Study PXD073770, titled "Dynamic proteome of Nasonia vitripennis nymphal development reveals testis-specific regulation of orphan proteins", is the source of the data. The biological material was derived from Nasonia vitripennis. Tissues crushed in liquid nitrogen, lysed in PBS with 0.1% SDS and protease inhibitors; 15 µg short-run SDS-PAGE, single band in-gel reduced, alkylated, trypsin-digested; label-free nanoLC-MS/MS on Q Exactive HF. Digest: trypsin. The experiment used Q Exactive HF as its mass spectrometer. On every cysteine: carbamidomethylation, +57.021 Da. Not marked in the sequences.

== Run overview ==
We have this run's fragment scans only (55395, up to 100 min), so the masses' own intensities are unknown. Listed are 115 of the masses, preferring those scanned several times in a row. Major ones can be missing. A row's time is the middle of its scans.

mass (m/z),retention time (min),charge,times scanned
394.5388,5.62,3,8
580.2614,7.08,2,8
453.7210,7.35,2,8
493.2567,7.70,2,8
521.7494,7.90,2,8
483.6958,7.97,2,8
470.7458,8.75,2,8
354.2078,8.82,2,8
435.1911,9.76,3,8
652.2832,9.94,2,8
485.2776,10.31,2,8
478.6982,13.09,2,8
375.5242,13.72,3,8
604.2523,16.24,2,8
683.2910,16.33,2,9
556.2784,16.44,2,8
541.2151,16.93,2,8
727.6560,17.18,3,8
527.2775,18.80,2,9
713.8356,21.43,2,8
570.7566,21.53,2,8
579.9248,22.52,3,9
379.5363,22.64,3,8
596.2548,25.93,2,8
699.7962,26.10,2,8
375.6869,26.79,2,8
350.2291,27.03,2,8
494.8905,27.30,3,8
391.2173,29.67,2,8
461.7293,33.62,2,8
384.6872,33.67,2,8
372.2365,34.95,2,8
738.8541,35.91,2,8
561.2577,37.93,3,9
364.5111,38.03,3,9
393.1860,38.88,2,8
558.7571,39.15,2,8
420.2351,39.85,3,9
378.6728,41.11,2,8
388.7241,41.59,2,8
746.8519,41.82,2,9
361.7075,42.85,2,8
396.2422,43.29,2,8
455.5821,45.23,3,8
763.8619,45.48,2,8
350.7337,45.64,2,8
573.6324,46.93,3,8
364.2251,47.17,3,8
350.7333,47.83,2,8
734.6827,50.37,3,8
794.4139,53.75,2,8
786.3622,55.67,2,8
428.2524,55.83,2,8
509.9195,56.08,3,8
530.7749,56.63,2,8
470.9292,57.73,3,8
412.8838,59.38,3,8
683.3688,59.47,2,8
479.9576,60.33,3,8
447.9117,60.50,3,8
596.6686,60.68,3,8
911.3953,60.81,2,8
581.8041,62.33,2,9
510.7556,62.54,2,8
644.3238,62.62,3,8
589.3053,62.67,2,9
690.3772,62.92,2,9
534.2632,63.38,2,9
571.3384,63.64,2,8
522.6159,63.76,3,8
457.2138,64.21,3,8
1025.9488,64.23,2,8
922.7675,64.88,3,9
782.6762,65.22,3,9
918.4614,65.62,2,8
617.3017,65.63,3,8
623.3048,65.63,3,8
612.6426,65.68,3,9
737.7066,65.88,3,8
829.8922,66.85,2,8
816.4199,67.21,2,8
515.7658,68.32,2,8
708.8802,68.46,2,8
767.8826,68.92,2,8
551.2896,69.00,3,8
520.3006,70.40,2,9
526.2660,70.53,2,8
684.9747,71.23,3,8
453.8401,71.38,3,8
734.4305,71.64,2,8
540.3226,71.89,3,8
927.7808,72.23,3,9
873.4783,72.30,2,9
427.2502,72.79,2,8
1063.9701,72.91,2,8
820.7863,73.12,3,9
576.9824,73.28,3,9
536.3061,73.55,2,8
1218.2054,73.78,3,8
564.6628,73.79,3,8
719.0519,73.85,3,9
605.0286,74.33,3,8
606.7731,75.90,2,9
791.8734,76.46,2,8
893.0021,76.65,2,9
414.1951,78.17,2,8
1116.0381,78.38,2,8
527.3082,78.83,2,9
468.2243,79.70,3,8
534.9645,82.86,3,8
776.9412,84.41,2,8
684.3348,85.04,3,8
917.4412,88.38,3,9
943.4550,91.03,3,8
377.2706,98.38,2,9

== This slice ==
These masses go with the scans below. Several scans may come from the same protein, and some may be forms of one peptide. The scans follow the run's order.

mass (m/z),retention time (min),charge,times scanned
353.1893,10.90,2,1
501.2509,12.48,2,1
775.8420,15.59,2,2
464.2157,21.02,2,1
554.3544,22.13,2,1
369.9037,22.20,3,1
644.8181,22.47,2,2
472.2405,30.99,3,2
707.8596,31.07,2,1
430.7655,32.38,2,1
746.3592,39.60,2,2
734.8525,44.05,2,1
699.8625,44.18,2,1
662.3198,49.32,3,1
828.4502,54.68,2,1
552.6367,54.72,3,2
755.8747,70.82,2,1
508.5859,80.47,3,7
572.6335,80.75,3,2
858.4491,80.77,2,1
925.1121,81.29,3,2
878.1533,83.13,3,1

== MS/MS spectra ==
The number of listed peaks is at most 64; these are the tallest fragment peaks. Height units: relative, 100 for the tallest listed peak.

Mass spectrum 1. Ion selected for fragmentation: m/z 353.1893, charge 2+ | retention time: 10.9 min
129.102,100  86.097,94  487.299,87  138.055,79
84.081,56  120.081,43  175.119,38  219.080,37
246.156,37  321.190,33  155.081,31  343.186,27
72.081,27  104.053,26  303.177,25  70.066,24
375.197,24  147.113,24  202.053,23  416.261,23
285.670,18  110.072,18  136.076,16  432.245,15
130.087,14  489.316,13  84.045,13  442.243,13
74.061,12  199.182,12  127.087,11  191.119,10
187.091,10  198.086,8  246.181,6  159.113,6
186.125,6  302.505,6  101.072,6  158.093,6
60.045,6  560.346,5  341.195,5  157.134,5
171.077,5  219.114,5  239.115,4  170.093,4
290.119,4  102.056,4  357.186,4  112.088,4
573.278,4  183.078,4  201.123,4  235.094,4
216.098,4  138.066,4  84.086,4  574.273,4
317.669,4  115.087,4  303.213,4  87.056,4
Candidates:
  AM[Oxidation]AIGAR (prob. 0.99)
Peak assignments: 86.097 imm L/I; 487.299 y5; 175.119 y1; 219.080 b2; 246.156 y2; 321.190 precursor-CH4SO(2+); 155.081 b2-CH4SO; 104.053 imm M; 303.177 y3; 416.261 y4; 285.670 y6-CH4SO(2+); 158.093 y1-NH3; 290.119 b3; 112.088 imm R-NH3; 317.669 y6(2+)

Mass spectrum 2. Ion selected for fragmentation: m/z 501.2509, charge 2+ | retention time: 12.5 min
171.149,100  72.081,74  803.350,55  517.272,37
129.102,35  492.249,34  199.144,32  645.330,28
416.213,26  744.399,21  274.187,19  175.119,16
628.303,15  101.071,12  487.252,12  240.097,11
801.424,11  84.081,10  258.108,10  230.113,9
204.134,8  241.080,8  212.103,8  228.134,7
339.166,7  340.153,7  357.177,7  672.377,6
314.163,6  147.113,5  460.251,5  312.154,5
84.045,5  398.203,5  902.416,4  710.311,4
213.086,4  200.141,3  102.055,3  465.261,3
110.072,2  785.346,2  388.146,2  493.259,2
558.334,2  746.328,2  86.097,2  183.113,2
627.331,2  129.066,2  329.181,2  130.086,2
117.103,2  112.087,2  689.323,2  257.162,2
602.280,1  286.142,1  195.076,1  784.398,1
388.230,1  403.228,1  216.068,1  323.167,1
Candidates:
  VVGGSDAPDGK (prob. 0.99)
Peak assignments: 171.149 a2; 72.081 imm V; 803.350 y9; 129.102 y1-H2O; 492.249 precursor-H2O(2+); 199.144 b2; 416.213 y4; 487.252 y5; 84.081 imm K-NH3; 204.134 y2; 147.113 y1; 398.203 y4-H2O; 902.416 y10; 213.086 internal PD; 785.346 y9-H2O; 746.328 y8; 130.086 y1-NH3; 689.323 y7; 602.280 y6
Probably co-isolated: QEVQGGEVR (2+, m/z 501.25): 175.119 y1; 258.108 b2; 274.187 y2; 357.177 b3; 403.228 y3; 460.251 y4; 517.272 y5; 645.330 y6; 744.399 y7

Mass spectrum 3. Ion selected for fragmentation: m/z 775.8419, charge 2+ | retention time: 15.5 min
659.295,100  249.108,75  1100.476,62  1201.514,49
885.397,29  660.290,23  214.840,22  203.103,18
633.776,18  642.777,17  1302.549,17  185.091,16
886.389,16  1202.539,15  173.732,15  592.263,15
Candidates:
  VRDGACPESQTTTE (prob. 0.90)
Peak assignments: 659.295 b6; 249.108 y2; 1100.476 b10; 1201.514 b11; 885.397 b8; 203.103 internal TT; 642.777 b12-H2O(2+); 1302.549 b12; 185.091 internal TT-H2O; 592.263 b11-H2O(2+)

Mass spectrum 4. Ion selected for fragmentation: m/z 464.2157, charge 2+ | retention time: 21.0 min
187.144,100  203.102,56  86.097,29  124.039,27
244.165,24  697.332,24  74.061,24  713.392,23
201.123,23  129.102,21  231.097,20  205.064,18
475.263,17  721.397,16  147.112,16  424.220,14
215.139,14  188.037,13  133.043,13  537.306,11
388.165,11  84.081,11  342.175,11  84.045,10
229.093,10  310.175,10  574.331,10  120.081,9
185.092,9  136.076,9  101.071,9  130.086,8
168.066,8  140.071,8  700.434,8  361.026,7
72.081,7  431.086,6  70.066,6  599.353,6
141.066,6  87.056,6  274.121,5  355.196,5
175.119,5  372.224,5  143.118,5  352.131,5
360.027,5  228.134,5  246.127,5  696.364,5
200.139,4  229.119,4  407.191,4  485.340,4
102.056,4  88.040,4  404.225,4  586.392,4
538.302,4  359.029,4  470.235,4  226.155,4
Candidates:
  TECLNYK (prob. 0.99)
Peak assignments: 203.102 a2; 86.097 imm L/I; 697.332 y5; 74.061 a1; 129.102 y1-H2O; 231.097 b2; 147.112 y1; 424.220 y3; 133.043 imm C(cam); 537.306 y4; 388.165 internal CLN; 84.081 imm K-NH3; 84.045 imm E-H2O; 310.175 y2; 136.076 imm Y; 130.086 y1-NH3; 87.056 imm N; 407.191 y3-NH3; 102.056 imm E
Probably co-isolated: GM[Oxidation]FVATQR (2+, m/z 463.23): 175.119 y1; 205.064 b2; 352.131 b3; 404.225 y3; 475.263 y4; 574.331 y5; 721.397 y6

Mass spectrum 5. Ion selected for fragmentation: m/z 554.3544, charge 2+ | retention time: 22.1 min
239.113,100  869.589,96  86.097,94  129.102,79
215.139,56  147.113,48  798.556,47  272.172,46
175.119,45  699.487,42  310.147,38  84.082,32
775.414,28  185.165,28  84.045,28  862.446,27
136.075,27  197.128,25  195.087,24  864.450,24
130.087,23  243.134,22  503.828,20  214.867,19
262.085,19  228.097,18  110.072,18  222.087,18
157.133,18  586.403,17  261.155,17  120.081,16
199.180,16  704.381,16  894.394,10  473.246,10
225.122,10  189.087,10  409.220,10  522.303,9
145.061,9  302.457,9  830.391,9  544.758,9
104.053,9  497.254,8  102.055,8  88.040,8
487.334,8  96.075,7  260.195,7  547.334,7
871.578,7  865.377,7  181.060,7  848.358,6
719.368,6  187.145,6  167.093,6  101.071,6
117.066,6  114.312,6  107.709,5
Candidates:
  THAVIVALKR (prob. 0.99)
Peak assignments: 239.113 b2; 869.589 y8; 86.097 imm L/I; 798.556 y7; 175.119 y1; 699.487 y6; 310.147 b3; 84.082 imm K-NH3; 503.828 y9(2+); 110.072 imm H; 586.403 y5; 409.220 b4; 522.303 b5; 487.334 y4

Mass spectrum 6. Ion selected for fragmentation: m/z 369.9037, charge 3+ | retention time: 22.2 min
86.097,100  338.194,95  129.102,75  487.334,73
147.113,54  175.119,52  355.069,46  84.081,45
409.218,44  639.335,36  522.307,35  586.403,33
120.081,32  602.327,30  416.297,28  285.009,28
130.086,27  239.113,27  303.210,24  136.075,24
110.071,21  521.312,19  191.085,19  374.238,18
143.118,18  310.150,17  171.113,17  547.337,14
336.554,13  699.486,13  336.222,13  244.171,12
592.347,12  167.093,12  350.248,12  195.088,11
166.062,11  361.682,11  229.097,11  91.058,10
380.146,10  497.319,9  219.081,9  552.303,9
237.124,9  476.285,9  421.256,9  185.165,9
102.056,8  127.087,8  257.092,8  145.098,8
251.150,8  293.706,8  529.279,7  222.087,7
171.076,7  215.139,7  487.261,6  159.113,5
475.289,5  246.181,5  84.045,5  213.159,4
The same neutral mass as scan 5, at another charge and at about the same time. The peaks in common include that scan's b2, b3, b4, b5, y1, y4, y5 and y6.
Candidates:
  THAVIVALKR (prob. 0.99)
Peak assignments: 86.097 imm L/I; 487.334 y4; 175.119 y1; 84.081 imm K-NH3; 409.218 b4; 522.307 b5; 586.403 y5; 416.297 y3; 239.113 b2; 303.210 y2; 110.071 imm H; 310.150 b3; 336.554 y9(3+) isotope; 699.486 y6; 336.222 y9(3+); 244.171 y4(2+); 350.248 y6(2+); 421.256 internal HAVI; 293.706 y5(2+)

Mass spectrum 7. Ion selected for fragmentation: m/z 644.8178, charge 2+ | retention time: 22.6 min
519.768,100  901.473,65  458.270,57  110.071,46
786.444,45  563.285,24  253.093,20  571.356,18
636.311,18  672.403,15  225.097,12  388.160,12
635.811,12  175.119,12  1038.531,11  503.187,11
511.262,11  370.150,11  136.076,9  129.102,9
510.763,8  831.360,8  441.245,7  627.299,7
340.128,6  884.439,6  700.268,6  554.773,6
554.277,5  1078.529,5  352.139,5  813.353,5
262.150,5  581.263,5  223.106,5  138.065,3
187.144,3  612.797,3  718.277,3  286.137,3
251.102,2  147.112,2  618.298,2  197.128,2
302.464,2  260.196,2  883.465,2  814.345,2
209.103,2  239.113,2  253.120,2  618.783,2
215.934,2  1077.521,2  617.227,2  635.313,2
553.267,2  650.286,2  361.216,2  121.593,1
Candidates:
  YSHDNTLPVSR (prob. 0.99)
Peak assignments: 519.768 y9(2+); 901.473 y8; 458.270 y4; 110.071 imm H; 786.444 y7; 563.285 y10(2+); 253.093 internal HD; 571.356 y5; 636.311 precursor-H2O(2+) isotope; 672.403 y6; 225.097 internal SH; 388.160 b3; 635.811 precursor-H2O(2+); 175.119 y1; 1038.531 y9; 503.187 b4; 370.150 b3-H2O; 136.076 imm Y; 510.763 y9-H2O(2+); 831.360 b7; 441.245 y4-NH3; 884.439 y8-NH3; 700.268 b6-H2O; 554.773 y10-NH3(2+); 554.277 y10-H2O(2+); 813.353 b7-H2O; 262.150 y2; 223.106 a2; 718.277 b6; 251.102 b2; 197.128 internal PV; 883.465 y8-H2O; 617.227 b5; 361.216 y3

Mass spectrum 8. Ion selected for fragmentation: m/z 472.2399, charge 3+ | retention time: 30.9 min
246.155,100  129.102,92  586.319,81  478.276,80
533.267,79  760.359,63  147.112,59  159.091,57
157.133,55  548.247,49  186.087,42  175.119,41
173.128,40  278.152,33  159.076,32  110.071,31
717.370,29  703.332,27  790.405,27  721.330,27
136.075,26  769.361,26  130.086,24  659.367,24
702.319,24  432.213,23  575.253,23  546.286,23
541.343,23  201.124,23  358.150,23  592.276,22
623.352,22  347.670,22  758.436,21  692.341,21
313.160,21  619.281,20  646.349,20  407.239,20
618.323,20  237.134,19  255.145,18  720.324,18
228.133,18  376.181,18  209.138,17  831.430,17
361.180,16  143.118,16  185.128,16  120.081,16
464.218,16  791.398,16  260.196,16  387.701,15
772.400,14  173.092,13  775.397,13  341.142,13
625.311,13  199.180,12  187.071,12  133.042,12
Candidates:
  HVGIAM[Oxidation]SGLTADAR (prob. 0.99)
Peak assignments: 246.155 y2; 478.276 b5; 533.267 y5; 175.119 y1; 110.071 imm H; 790.405 y8; 769.361 b8; 347.670 b7-H2O(2+); 313.160 b6(2+); 646.349 y6; 407.239 b4; 237.134 b2; 376.181 b8-H2O(2+); 209.138 a2; 361.180 y3; 772.400 y8-H2O; 625.311 b6
Probably co-isolated: RFEDATVQADMK (3+, m/z 470.89): 147.112 y1; 278.152 y2; 464.218 y4; 548.247 b4; 592.276 y5; 619.281 b5; 720.324 b6

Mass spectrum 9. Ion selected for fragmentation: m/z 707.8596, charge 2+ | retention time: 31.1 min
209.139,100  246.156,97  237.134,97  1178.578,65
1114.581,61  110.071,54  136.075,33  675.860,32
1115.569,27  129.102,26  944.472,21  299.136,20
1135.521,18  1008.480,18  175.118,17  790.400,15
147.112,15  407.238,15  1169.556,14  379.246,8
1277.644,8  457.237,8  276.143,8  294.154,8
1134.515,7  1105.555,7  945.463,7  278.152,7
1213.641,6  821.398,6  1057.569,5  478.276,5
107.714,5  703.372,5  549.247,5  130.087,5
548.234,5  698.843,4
The same neutral mass as scan 8, at another charge and at about the same time. Recurring here: scan 8's b2, b4, b5, y1, y2 and y8.
Candidates:
  HVGIAM[Oxidation]SGLTADAR (prob. 0.99)
Peak assignments: 209.139 a2; 246.156 y2; 237.134 b2; 1178.578 y12; 1114.581 y12-CH4SO; 110.071 imm H; 675.860 precursor-CH4SO(2+); 944.472 y10-CH4SO; 1008.480 y10; 175.118 y1; 790.400 y8; 407.238 b4; 1169.556 b12; 379.246 a4; 1277.644 y13; 276.143 b3-H2O; 294.154 b3; 1105.555 b12-CH4SO; 1213.641 y13-CH4SO; 478.276 b5; 703.372 y7; 698.843 precursor-H2O(2+)

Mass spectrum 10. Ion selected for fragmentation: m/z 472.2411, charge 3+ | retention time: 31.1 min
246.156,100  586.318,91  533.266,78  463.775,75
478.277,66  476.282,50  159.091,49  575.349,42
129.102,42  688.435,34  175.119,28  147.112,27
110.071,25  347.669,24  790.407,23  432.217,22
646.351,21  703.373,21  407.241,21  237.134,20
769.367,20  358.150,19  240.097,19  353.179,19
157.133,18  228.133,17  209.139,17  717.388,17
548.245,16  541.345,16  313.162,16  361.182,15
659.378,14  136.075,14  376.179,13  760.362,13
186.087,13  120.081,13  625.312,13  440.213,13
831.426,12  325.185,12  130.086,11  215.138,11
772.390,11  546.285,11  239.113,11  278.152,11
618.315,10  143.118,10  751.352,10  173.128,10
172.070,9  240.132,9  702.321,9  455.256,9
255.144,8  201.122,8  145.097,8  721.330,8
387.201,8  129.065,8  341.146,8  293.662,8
Same neutral mass as scan 9, in a different charge state and at about the same time. The peaks in common include scan 9's b2, b4, b5, y1, y2, y7 and y8.
Candidates:
  HVGIAM[Oxidation]SGLTADAR (prob. 0.99)
Peak assignments: 246.156 y2; 533.266 y5; 478.277 b5; 175.119 y1; 110.071 imm H; 347.669 b7-H2O(2+); 790.407 y8; 432.217 y4; 646.351 y6; 703.373 y7; 407.241 b4; 237.134 b2; 769.367 b8; 209.139 a2; 313.162 b6(2+); 361.182 y3; 376.179 b8-H2O(2+); 625.312 b6; 215.138 internal LT; 772.390 y8-H2O; 751.352 b8-H2O

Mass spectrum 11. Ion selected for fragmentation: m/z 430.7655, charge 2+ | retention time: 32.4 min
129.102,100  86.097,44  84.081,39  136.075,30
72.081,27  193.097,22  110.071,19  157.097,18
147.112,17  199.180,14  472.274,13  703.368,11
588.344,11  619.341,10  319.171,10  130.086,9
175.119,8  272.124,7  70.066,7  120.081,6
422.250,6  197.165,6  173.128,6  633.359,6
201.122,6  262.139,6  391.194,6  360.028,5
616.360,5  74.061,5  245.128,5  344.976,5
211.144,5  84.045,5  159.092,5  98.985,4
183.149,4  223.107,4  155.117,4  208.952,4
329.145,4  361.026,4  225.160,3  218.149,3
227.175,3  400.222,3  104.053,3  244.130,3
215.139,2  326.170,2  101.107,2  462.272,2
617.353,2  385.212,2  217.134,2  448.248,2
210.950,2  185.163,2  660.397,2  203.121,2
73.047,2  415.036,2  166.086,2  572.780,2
Candidates:
  KIFPIDK (prob. 0.98)
Peak assignments: 129.102 y1-H2O; 86.097 imm L/I; 84.081 imm K-NH3; 147.112 y1; 472.274 y4; 619.341 y5; 130.086 y1-NH3; 70.066 imm P; 120.081 imm F; 422.250 precursor-NH3(2+); 262.139 y2; 225.160 b2-NH3; 244.130 y2-H2O; 326.170 internal PID; 101.107 a1
Probably co-isolated: GVDGVLGSR (2+, m/z 430.23): 157.097 b2; 175.119 y1; 272.124 b3; 319.171 y3; 329.145 b4; 588.344 y6

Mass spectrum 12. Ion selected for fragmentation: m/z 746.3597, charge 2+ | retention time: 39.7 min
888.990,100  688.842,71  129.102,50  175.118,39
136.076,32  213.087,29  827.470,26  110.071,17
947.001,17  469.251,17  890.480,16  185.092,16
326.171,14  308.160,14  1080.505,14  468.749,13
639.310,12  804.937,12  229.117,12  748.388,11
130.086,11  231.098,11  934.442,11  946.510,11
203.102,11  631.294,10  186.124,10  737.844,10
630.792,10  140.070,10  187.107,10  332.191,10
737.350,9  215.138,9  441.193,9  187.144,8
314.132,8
Candidates: no confident match

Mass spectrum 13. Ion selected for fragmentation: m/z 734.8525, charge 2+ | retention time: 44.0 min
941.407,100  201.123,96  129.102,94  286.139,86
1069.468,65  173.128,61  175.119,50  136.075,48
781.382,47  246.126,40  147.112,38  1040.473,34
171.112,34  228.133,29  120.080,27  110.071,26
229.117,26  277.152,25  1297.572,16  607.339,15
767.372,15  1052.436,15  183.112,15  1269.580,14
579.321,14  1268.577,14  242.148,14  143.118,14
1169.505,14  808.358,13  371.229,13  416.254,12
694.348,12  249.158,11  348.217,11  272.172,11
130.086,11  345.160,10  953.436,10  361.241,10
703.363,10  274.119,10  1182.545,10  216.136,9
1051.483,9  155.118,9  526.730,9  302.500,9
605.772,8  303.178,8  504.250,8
Candidates:
  TVVESADCPYSLK (prob. 0.99)
Peak assignments: 941.407 b9-H2O; 201.123 b2; 129.102 y1-H2O; 173.128 a2; 136.075 imm Y; 147.112 y1; 1040.473 y9; 607.339 y5; 767.372 y6; 183.112 b2-H2O; 1269.580 y11 isotope; 1268.577 y11; 1169.505 y10; 130.086 y1-NH3; 953.436 y8
Probably co-isolated: VADLQCSDYIQR (2+, m/z 734.35): 171.112 b2; 175.119 y1; 286.139 b3; 303.178 y2; 579.321 y4; 694.348 y5; 781.382 y6; 1052.436 b9; 1069.468 y8; 1182.545 y9; 1297.572 y10

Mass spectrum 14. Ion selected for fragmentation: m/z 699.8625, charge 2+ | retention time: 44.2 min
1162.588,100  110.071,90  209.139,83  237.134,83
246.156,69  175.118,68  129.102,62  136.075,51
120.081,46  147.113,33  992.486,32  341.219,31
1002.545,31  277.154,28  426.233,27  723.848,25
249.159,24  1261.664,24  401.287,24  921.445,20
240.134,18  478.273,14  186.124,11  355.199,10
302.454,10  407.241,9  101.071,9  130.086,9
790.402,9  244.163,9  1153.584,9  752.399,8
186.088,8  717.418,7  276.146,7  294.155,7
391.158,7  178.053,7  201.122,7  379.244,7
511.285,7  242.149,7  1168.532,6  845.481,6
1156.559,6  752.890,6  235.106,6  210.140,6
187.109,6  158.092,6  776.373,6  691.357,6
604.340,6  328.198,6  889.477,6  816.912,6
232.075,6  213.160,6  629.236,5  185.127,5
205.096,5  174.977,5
Relative to scan 8, this peptide measures about 15.99 Da lighter. Shared peaks include scan 8's b2, b4, b5, y1, y2 and y8.
Candidates:
  HVGIAMSGLTADAR (prob. 0.99)
Peak assignments: 1162.588 y12; 110.071 imm H; 209.139 a2; 237.134 b2; 246.156 y2; 175.118 y1; 992.486 y10; 341.219 internal VGIA; 1261.664 y13; 921.445 y9; 478.273 b5; 407.241 b4; 790.402 y8; 1153.584 b12; 276.146 b3-H2O; 294.155 b3; 379.244 a4; 242.149 internal GIA; 158.092 y1-NH3; 691.357 precursor-NH3(2+); 185.127 internal IA

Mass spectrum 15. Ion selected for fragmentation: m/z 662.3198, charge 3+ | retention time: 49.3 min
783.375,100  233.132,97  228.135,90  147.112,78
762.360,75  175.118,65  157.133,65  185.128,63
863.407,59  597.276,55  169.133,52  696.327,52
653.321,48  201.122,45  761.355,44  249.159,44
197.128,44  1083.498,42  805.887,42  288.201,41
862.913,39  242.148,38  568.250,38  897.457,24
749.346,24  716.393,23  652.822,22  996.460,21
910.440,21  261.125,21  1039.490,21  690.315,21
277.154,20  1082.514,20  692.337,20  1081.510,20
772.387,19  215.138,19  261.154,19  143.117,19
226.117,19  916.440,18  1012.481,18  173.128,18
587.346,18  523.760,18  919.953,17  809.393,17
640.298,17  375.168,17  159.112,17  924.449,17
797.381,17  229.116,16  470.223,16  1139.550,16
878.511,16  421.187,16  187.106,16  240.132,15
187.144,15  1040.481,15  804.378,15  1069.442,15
Candidates:
  M[Oxidation]LNLNSEKETLQFCNK (prob. 0.99)
Peak assignments: 233.132 a2; 147.112 y1; 863.407 b14(2+) isotope; 696.327 y5; 197.128 b2-CH4SO; 805.887 y13(2+); 862.913 b14(2+); 568.250 y4; 749.346 y12(2+); 910.440 y7; 261.125 b2; 1039.490 y8; 692.337 y11(2+); 261.154 y2; 809.393 y6; 640.298 y10-NH3(2+); 375.168 b3; 797.381 y13-NH3(2+); 421.187 y3

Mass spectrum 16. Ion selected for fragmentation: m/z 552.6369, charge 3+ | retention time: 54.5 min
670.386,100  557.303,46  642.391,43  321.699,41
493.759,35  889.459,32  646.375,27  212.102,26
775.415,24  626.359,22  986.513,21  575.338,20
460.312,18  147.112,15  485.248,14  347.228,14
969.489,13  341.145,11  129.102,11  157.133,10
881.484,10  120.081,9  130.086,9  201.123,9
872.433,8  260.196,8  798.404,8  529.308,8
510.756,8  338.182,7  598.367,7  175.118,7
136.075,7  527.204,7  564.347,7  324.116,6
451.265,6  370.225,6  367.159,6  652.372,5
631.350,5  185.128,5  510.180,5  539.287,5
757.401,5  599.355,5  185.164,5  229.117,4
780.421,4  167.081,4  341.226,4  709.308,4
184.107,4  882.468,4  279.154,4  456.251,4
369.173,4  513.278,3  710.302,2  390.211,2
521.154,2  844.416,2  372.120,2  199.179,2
Candidates:
  ALRDTLPNEADLSIK (prob. 0.99)
Peak assignments: 670.386 b6; 557.303 b5; 642.391 a6; 493.759 y9(2+); 889.459 y8; 646.375 y6; 212.102 internal PN; 775.415 y7; 986.513 y9; 575.338 y5; 460.312 y4; 147.112 y1; 485.248 y9-NH3(2+); 347.228 y3; 969.489 y9-NH3; 341.145 internal PNE; 129.102 y1-H2O; 157.133 a2; 881.484 b8; 130.086 y1-NH3; 201.123 internal LS; 872.433 y8-NH3; 260.196 y2; 529.308 a5; 652.372 b6-H2O; 185.128 b2; 539.287 b5-H2O; 757.401 y7-H2O; 229.117 internal DL; 341.226 b3; 184.107 internal PN-CO; 279.154 b5(2+); 456.251 b4

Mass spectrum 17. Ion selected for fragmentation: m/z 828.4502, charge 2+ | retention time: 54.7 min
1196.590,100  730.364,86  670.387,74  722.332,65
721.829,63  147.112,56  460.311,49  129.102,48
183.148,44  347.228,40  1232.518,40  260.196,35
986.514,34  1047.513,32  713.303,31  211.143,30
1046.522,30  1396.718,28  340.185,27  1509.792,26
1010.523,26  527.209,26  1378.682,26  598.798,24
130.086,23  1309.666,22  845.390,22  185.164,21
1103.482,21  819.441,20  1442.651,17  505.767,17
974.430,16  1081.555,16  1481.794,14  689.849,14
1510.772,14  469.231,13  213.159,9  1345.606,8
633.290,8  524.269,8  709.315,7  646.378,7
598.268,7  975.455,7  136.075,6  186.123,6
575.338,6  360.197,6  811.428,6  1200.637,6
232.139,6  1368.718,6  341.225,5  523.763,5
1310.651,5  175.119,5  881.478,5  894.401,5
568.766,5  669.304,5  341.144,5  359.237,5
The same neutral mass as scan 16, at another charge and at about the same time. The peaks in common include scan 16's b8, y1, y2, y3, y4, y5, y6 and y9.
Candidates:
  ALRDTLPNEADLSIK (prob. 0.99)
Peak assignments: 1196.590 b11; 670.387 b6; 147.112 y1; 460.311 y4; 129.102 y1-H2O; 183.148 internal LP-CO; 347.228 y3; 260.196 y2; 986.514 y9; 211.143 internal LP; 1396.718 b13; 1509.792 b14; 1010.523 b9; 527.209 internal PNEAD; 1378.682 b13-H2O; 598.798 b11(2+); 130.086 y1-NH3; 1309.666 b12; 819.441 precursor-H2O(2+); 505.767 b9(2+); 1081.555 b10; 1481.794 a14; 689.849 b13-H2O(2+); 646.378 y6; 575.338 y5; 1200.637 y11; 341.225 b3; 881.478 b8; 341.144 internal PNE
Probably co-isolated: IVPLEEEDPCIQGR (2+, m/z 827.91): 175.119 y1; 213.159 b2; 232.139 y2; 360.197 y3; 730.364 y6; 845.390 y7; 974.430 y8; 1103.482 y9; 1232.518 y10; 1345.606 y11; 1442.651 y12

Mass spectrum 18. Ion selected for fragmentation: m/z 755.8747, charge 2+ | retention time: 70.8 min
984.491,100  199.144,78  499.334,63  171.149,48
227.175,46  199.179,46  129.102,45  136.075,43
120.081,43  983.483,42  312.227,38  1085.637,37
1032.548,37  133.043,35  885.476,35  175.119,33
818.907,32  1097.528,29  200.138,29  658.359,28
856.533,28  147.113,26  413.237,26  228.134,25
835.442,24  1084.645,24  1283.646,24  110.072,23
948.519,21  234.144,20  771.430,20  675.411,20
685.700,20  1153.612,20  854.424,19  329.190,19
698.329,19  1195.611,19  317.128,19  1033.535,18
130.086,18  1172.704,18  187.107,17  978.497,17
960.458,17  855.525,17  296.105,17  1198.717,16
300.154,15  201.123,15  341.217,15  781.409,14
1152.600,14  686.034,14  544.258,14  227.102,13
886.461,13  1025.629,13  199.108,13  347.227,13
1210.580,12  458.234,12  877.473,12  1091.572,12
Candidates:
  DNQGFLCGASIISK via the M+1 peak (prob. 0.90)
Peak assignments: 129.102 y1-H2O; 120.081 imm F; 133.043 imm C(cam); 147.113 y1; 835.442 y8; 948.519 y9; 234.144 y2; 675.411 y7; 1153.612 y11 isotope; 130.086 y1-NH3; 1152.600 y11; 347.227 y3

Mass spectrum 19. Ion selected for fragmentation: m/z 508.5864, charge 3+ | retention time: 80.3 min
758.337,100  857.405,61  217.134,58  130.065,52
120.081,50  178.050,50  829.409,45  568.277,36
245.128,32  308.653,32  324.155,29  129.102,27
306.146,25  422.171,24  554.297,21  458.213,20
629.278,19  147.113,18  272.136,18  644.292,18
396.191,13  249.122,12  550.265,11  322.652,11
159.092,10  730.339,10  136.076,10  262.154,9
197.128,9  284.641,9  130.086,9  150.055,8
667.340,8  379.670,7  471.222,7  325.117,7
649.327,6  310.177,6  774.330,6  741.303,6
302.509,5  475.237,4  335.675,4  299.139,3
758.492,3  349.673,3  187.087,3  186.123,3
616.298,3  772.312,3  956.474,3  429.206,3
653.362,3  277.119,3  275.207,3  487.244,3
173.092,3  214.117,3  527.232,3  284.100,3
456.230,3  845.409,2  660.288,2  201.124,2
Candidates: no peptide assigned

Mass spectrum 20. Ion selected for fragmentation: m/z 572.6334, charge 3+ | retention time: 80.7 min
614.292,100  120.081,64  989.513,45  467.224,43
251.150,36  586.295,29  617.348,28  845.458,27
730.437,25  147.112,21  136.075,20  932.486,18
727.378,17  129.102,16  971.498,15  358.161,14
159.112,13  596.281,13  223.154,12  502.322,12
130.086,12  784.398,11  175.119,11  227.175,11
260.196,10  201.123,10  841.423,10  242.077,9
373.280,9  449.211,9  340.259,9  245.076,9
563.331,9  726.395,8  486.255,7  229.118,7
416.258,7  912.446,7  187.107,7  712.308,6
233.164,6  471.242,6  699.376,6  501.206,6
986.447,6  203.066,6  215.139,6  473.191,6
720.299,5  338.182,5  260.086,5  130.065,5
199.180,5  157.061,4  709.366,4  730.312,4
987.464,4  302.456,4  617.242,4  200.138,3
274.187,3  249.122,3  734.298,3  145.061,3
Candidates:
  HLSEFLGSDLDELIK (prob. 0.99)
Peak assignments: 614.292 b5; 120.081 imm F; 989.513 y9; 467.224 b4; 251.150 b2; 586.295 a5; 617.348 y5; 845.458 y7; 730.437 y6; 147.112 y1; 932.486 y8; 727.378 b6; 129.102 y1-H2O; 971.498 y9-H2O; 358.161 internal LDE; 596.281 b5-H2O; 223.154 a2; 502.322 y4; 130.086 y1-NH3; 784.398 b7; 227.175 internal LI; 260.196 y2; 201.123 internal LS; 242.077 internal GSD-H2O; 373.280 y3; 449.211 b4-H2O; 245.076 internal DE; 486.255 y9-H2O(2+); 229.118 internal DL; 471.242 internal LDEL; 699.376 a6; 986.447 b9; 203.066 internal SD; 338.182 b3; 260.086 internal GSD; 199.180 internal LI-CO; 709.366 b6-H2O; 145.061 internal GS

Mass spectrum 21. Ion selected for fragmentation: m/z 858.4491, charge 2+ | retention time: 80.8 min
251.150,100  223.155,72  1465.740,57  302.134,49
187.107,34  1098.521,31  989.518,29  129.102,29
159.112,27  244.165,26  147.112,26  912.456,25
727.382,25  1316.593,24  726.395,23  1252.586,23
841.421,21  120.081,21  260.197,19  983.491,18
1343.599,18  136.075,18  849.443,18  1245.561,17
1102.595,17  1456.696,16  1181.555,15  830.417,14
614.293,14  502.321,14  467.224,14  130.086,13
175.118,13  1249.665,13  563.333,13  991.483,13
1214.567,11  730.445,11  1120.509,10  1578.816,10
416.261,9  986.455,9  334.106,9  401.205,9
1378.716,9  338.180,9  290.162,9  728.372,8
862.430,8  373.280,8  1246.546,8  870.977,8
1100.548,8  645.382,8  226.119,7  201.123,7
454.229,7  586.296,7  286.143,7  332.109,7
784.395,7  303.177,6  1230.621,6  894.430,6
Same neutral mass as scan 20, at another charge and at about the same time. The peaks in common include scan 20's b6, b7, b9, y1, y2, y3, y4 and y9.
Candidates:
  HLSEFLGSDLDELIK (prob. 0.99)
Peak assignments: 251.150 b2; 223.155 a2; 1465.740 y13; 989.518 y9; 129.102 y1-H2O; 147.112 y1; 727.382 b6; 120.081 imm F; 260.197 y2; 1343.599 b12; 849.443 precursor-H2O(2+); 1102.595 y10; 1456.696 b13; 614.293 b5; 502.321 y4; 467.224 b4; 130.086 y1-NH3; 1249.665 y11; 1214.567 b11; 1578.816 y14; 986.455 b9; 1378.716 y12; 338.180 b3; 373.280 y3; 201.123 internal LS; 586.296 a5; 784.395 b7
Probably co-isolated: SVDVAM[Oxidation]DAADYFLQR (2+, m/z 858.90): 175.118 y1; 187.107 b2; 302.134 b3; 303.177 y2; 401.205 b4; 416.261 y3; 563.333 y4; 726.395 y5; 841.421 y6; 912.456 y7; 983.491 y8; 1098.521 y9; 1245.561 y10; 1316.593 y11

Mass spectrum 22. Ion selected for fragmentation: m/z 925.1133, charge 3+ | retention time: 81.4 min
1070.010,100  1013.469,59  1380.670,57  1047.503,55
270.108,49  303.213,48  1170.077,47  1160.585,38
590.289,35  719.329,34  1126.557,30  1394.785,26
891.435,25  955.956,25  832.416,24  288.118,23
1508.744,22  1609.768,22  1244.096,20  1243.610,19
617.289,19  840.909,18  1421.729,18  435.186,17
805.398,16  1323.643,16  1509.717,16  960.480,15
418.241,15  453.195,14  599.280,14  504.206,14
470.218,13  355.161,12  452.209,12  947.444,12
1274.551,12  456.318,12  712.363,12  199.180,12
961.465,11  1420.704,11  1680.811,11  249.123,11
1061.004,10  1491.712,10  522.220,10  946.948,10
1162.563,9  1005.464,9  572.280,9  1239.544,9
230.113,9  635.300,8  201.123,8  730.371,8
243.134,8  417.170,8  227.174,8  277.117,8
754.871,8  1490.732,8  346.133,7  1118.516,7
Candidates:
  GTEFSILDETATQGYLSQIEGDDKR (prob. 0.99)
Peak assignments: 1070.010 y19(2+); 1013.469 y18(2+); 1380.670 y12; 1047.503 y9; 270.108 b3-H2O; 303.213 y2; 1170.077 y21(2+); 1160.585 y10; 590.289 y5; 719.329 y6; 1126.557 y20(2+); 891.435 y16(2+); 955.956 y17(2+); 832.416 y7; 288.118 b3; 1508.744 y13; 1609.768 y14; 1243.610 y22(2+); 617.289 b6-H2O; 840.909 y15(2+); 435.186 b4; 805.398 y14(2+); 1323.643 y11; 960.480 y8; 418.241 y3; 504.206 b5-H2O; 947.444 y17-NH3(2+); 199.180 internal IL-CO; 1680.811 y15; 249.123 internal EF-CO; 1061.004 y19-H2O(2+); 1491.712 y13-NH3; 522.220 b5; 946.948 y17-H2O(2+); 572.280 y5-H2O; 230.113 internal TQ; 635.300 b6; 201.123 internal SI; 730.371 b7-H2O; 243.134 internal IE; 417.170 b4-H2O; 227.174 internal IL; 277.117 internal EF; 754.871 y13(2+); 1490.732 y13-H2O

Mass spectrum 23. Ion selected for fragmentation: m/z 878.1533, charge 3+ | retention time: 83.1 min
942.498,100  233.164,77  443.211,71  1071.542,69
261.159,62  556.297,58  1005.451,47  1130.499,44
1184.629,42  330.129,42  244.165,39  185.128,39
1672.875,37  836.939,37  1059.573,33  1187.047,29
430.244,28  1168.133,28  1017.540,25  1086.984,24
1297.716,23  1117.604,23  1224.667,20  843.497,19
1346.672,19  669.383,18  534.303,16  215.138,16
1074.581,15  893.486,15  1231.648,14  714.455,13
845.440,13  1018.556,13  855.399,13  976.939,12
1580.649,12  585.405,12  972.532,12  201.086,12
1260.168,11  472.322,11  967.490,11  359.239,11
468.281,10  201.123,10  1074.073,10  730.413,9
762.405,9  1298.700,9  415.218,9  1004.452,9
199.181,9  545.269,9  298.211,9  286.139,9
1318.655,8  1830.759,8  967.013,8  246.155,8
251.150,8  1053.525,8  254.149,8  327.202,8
Candidates:
  IALTSLTFLPTKDTASEEELLIAR (prob. 0.99)
Peak assignments: 185.128 b2; 1672.875 y15; 836.939 y15(2+); 1059.573 y9; 1168.133 y21(2+); 1017.540 y18(2+); 1117.604 y20(2+); 1224.667 y22(2+); 843.497 y7; 1346.672 y12; 1074.581 y19(2+) isotope; 893.486 y16(2+); 1231.648 y11; 714.455 y6; 585.405 y5; 972.532 y8; 1260.168 y23(2+); 472.322 y4; 359.239 y3; 468.281 b5-H2O; 1074.073 y19(2+); 298.211 b3; 967.013 y17(2+); 246.155 y2; 327.202 internal PTK

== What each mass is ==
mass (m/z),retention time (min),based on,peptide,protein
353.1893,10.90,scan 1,AM[Oxidation]AIGAR,Proteasome subunit alpha type (A0A7M7GCB5)
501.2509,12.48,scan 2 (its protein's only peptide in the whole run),VVGGSDAPDGK,Peptidase S1 domain-containing protein (A0A7M6UP97) (rests on one peptide)
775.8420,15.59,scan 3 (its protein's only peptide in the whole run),VRDGACPESQTTTE,Kazal-like domain-containing protein (A0A7M7LUK0) (rests on one peptide)
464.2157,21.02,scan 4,TECLNYK,Proteasome subunit alpha type (A0A7M7GCB5)
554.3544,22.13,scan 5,THAVIVALKR,Proteasome subunit alpha type (A0A7M7GCB5)
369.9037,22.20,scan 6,THAVIVALKR,Proteasome subunit alpha type (A0A7M7GCB5)
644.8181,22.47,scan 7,YSHDNTLPVSR,Proteasome subunit alpha type (A0A7M7GCB5)
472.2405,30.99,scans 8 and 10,HVGIAM[Oxidation]SGLTADAR,Proteasome subunit alpha type (A0A7M7GCB5)
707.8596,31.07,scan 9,HVGIAM[Oxidation]SGLTADAR,Proteasome subunit alpha type (A0A7M7GCB5)
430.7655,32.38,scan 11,KIFPIDK,Proteasome subunit alpha type (A0A7M7GCB5)
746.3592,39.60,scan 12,not assigned,-
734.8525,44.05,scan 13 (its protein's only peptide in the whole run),TVVESADCPYSLK,F-box domain-containing protein (A0A7M7GIM2) (rests on one peptide)
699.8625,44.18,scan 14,HVGIAMSGLTADAR,Proteasome subunit alpha type (A0A7M7GCB5)
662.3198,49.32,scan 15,M[Oxidation]LNLNSEKETLQFCNK,26S proteasome non-ATPase regulatory subunit 8 (A0A7M7H8U9)
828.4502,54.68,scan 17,ALRDTLPNEADLSIK,Proteasome subunit alpha type (A0A7M7GCB5)
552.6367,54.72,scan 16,ALRDTLPNEADLSIK,Proteasome subunit alpha type (A0A7M7GCB5)
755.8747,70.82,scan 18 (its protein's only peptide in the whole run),DNQGFLCGASIISK via the M+1 peak,Peptidase S1 domain-containing protein (A0A7M6UP97) (rests on one peptide)
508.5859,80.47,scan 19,not assigned,-
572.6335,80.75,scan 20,HLSEFLGSDLDELIK,Proteasome subunit alpha type (A0A7M7GCB5)
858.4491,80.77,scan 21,HLSEFLGSDLDELIK,Proteasome subunit alpha type (A0A7M7GCB5)
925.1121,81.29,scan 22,GTEFSILDETATQGYLSQIEGDDKR,Proteasome subunit alpha type (A0A7M7GCB5)
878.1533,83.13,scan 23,IALTSLTFLPTKDTASEEELLIAR,26S proteasome non-ATPase regulatory subunit 8 (A0A7M7H8U9)

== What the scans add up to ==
- Scans 1, 4, 5, 6, 7, 8, 9, 10, 11, 14, 16, 17, 20, 21 and 22: 9 peptides of Proteasome subunit alpha type (100118637, A0A7M7GCB5). These scans cover residues 42-51, 62-82, 90-107, 158-164, 175-189, 194-208 and 218-242 of its 285 residues.
- Scans 2 and 18: 2 peptides of Peptidase S1 domain-containing protein (100123176, A0A7M6UP97). These scans cover residues 23-33 and 42-55 of its 254 residues.
- Scans 15 and 23: 2 peptides of 26S proteasome non-ATPase regulatory subunit 8 (100115451, A0A7M7H8U9). These scans cover residues 37-60 and 205-220 of its 265 residues.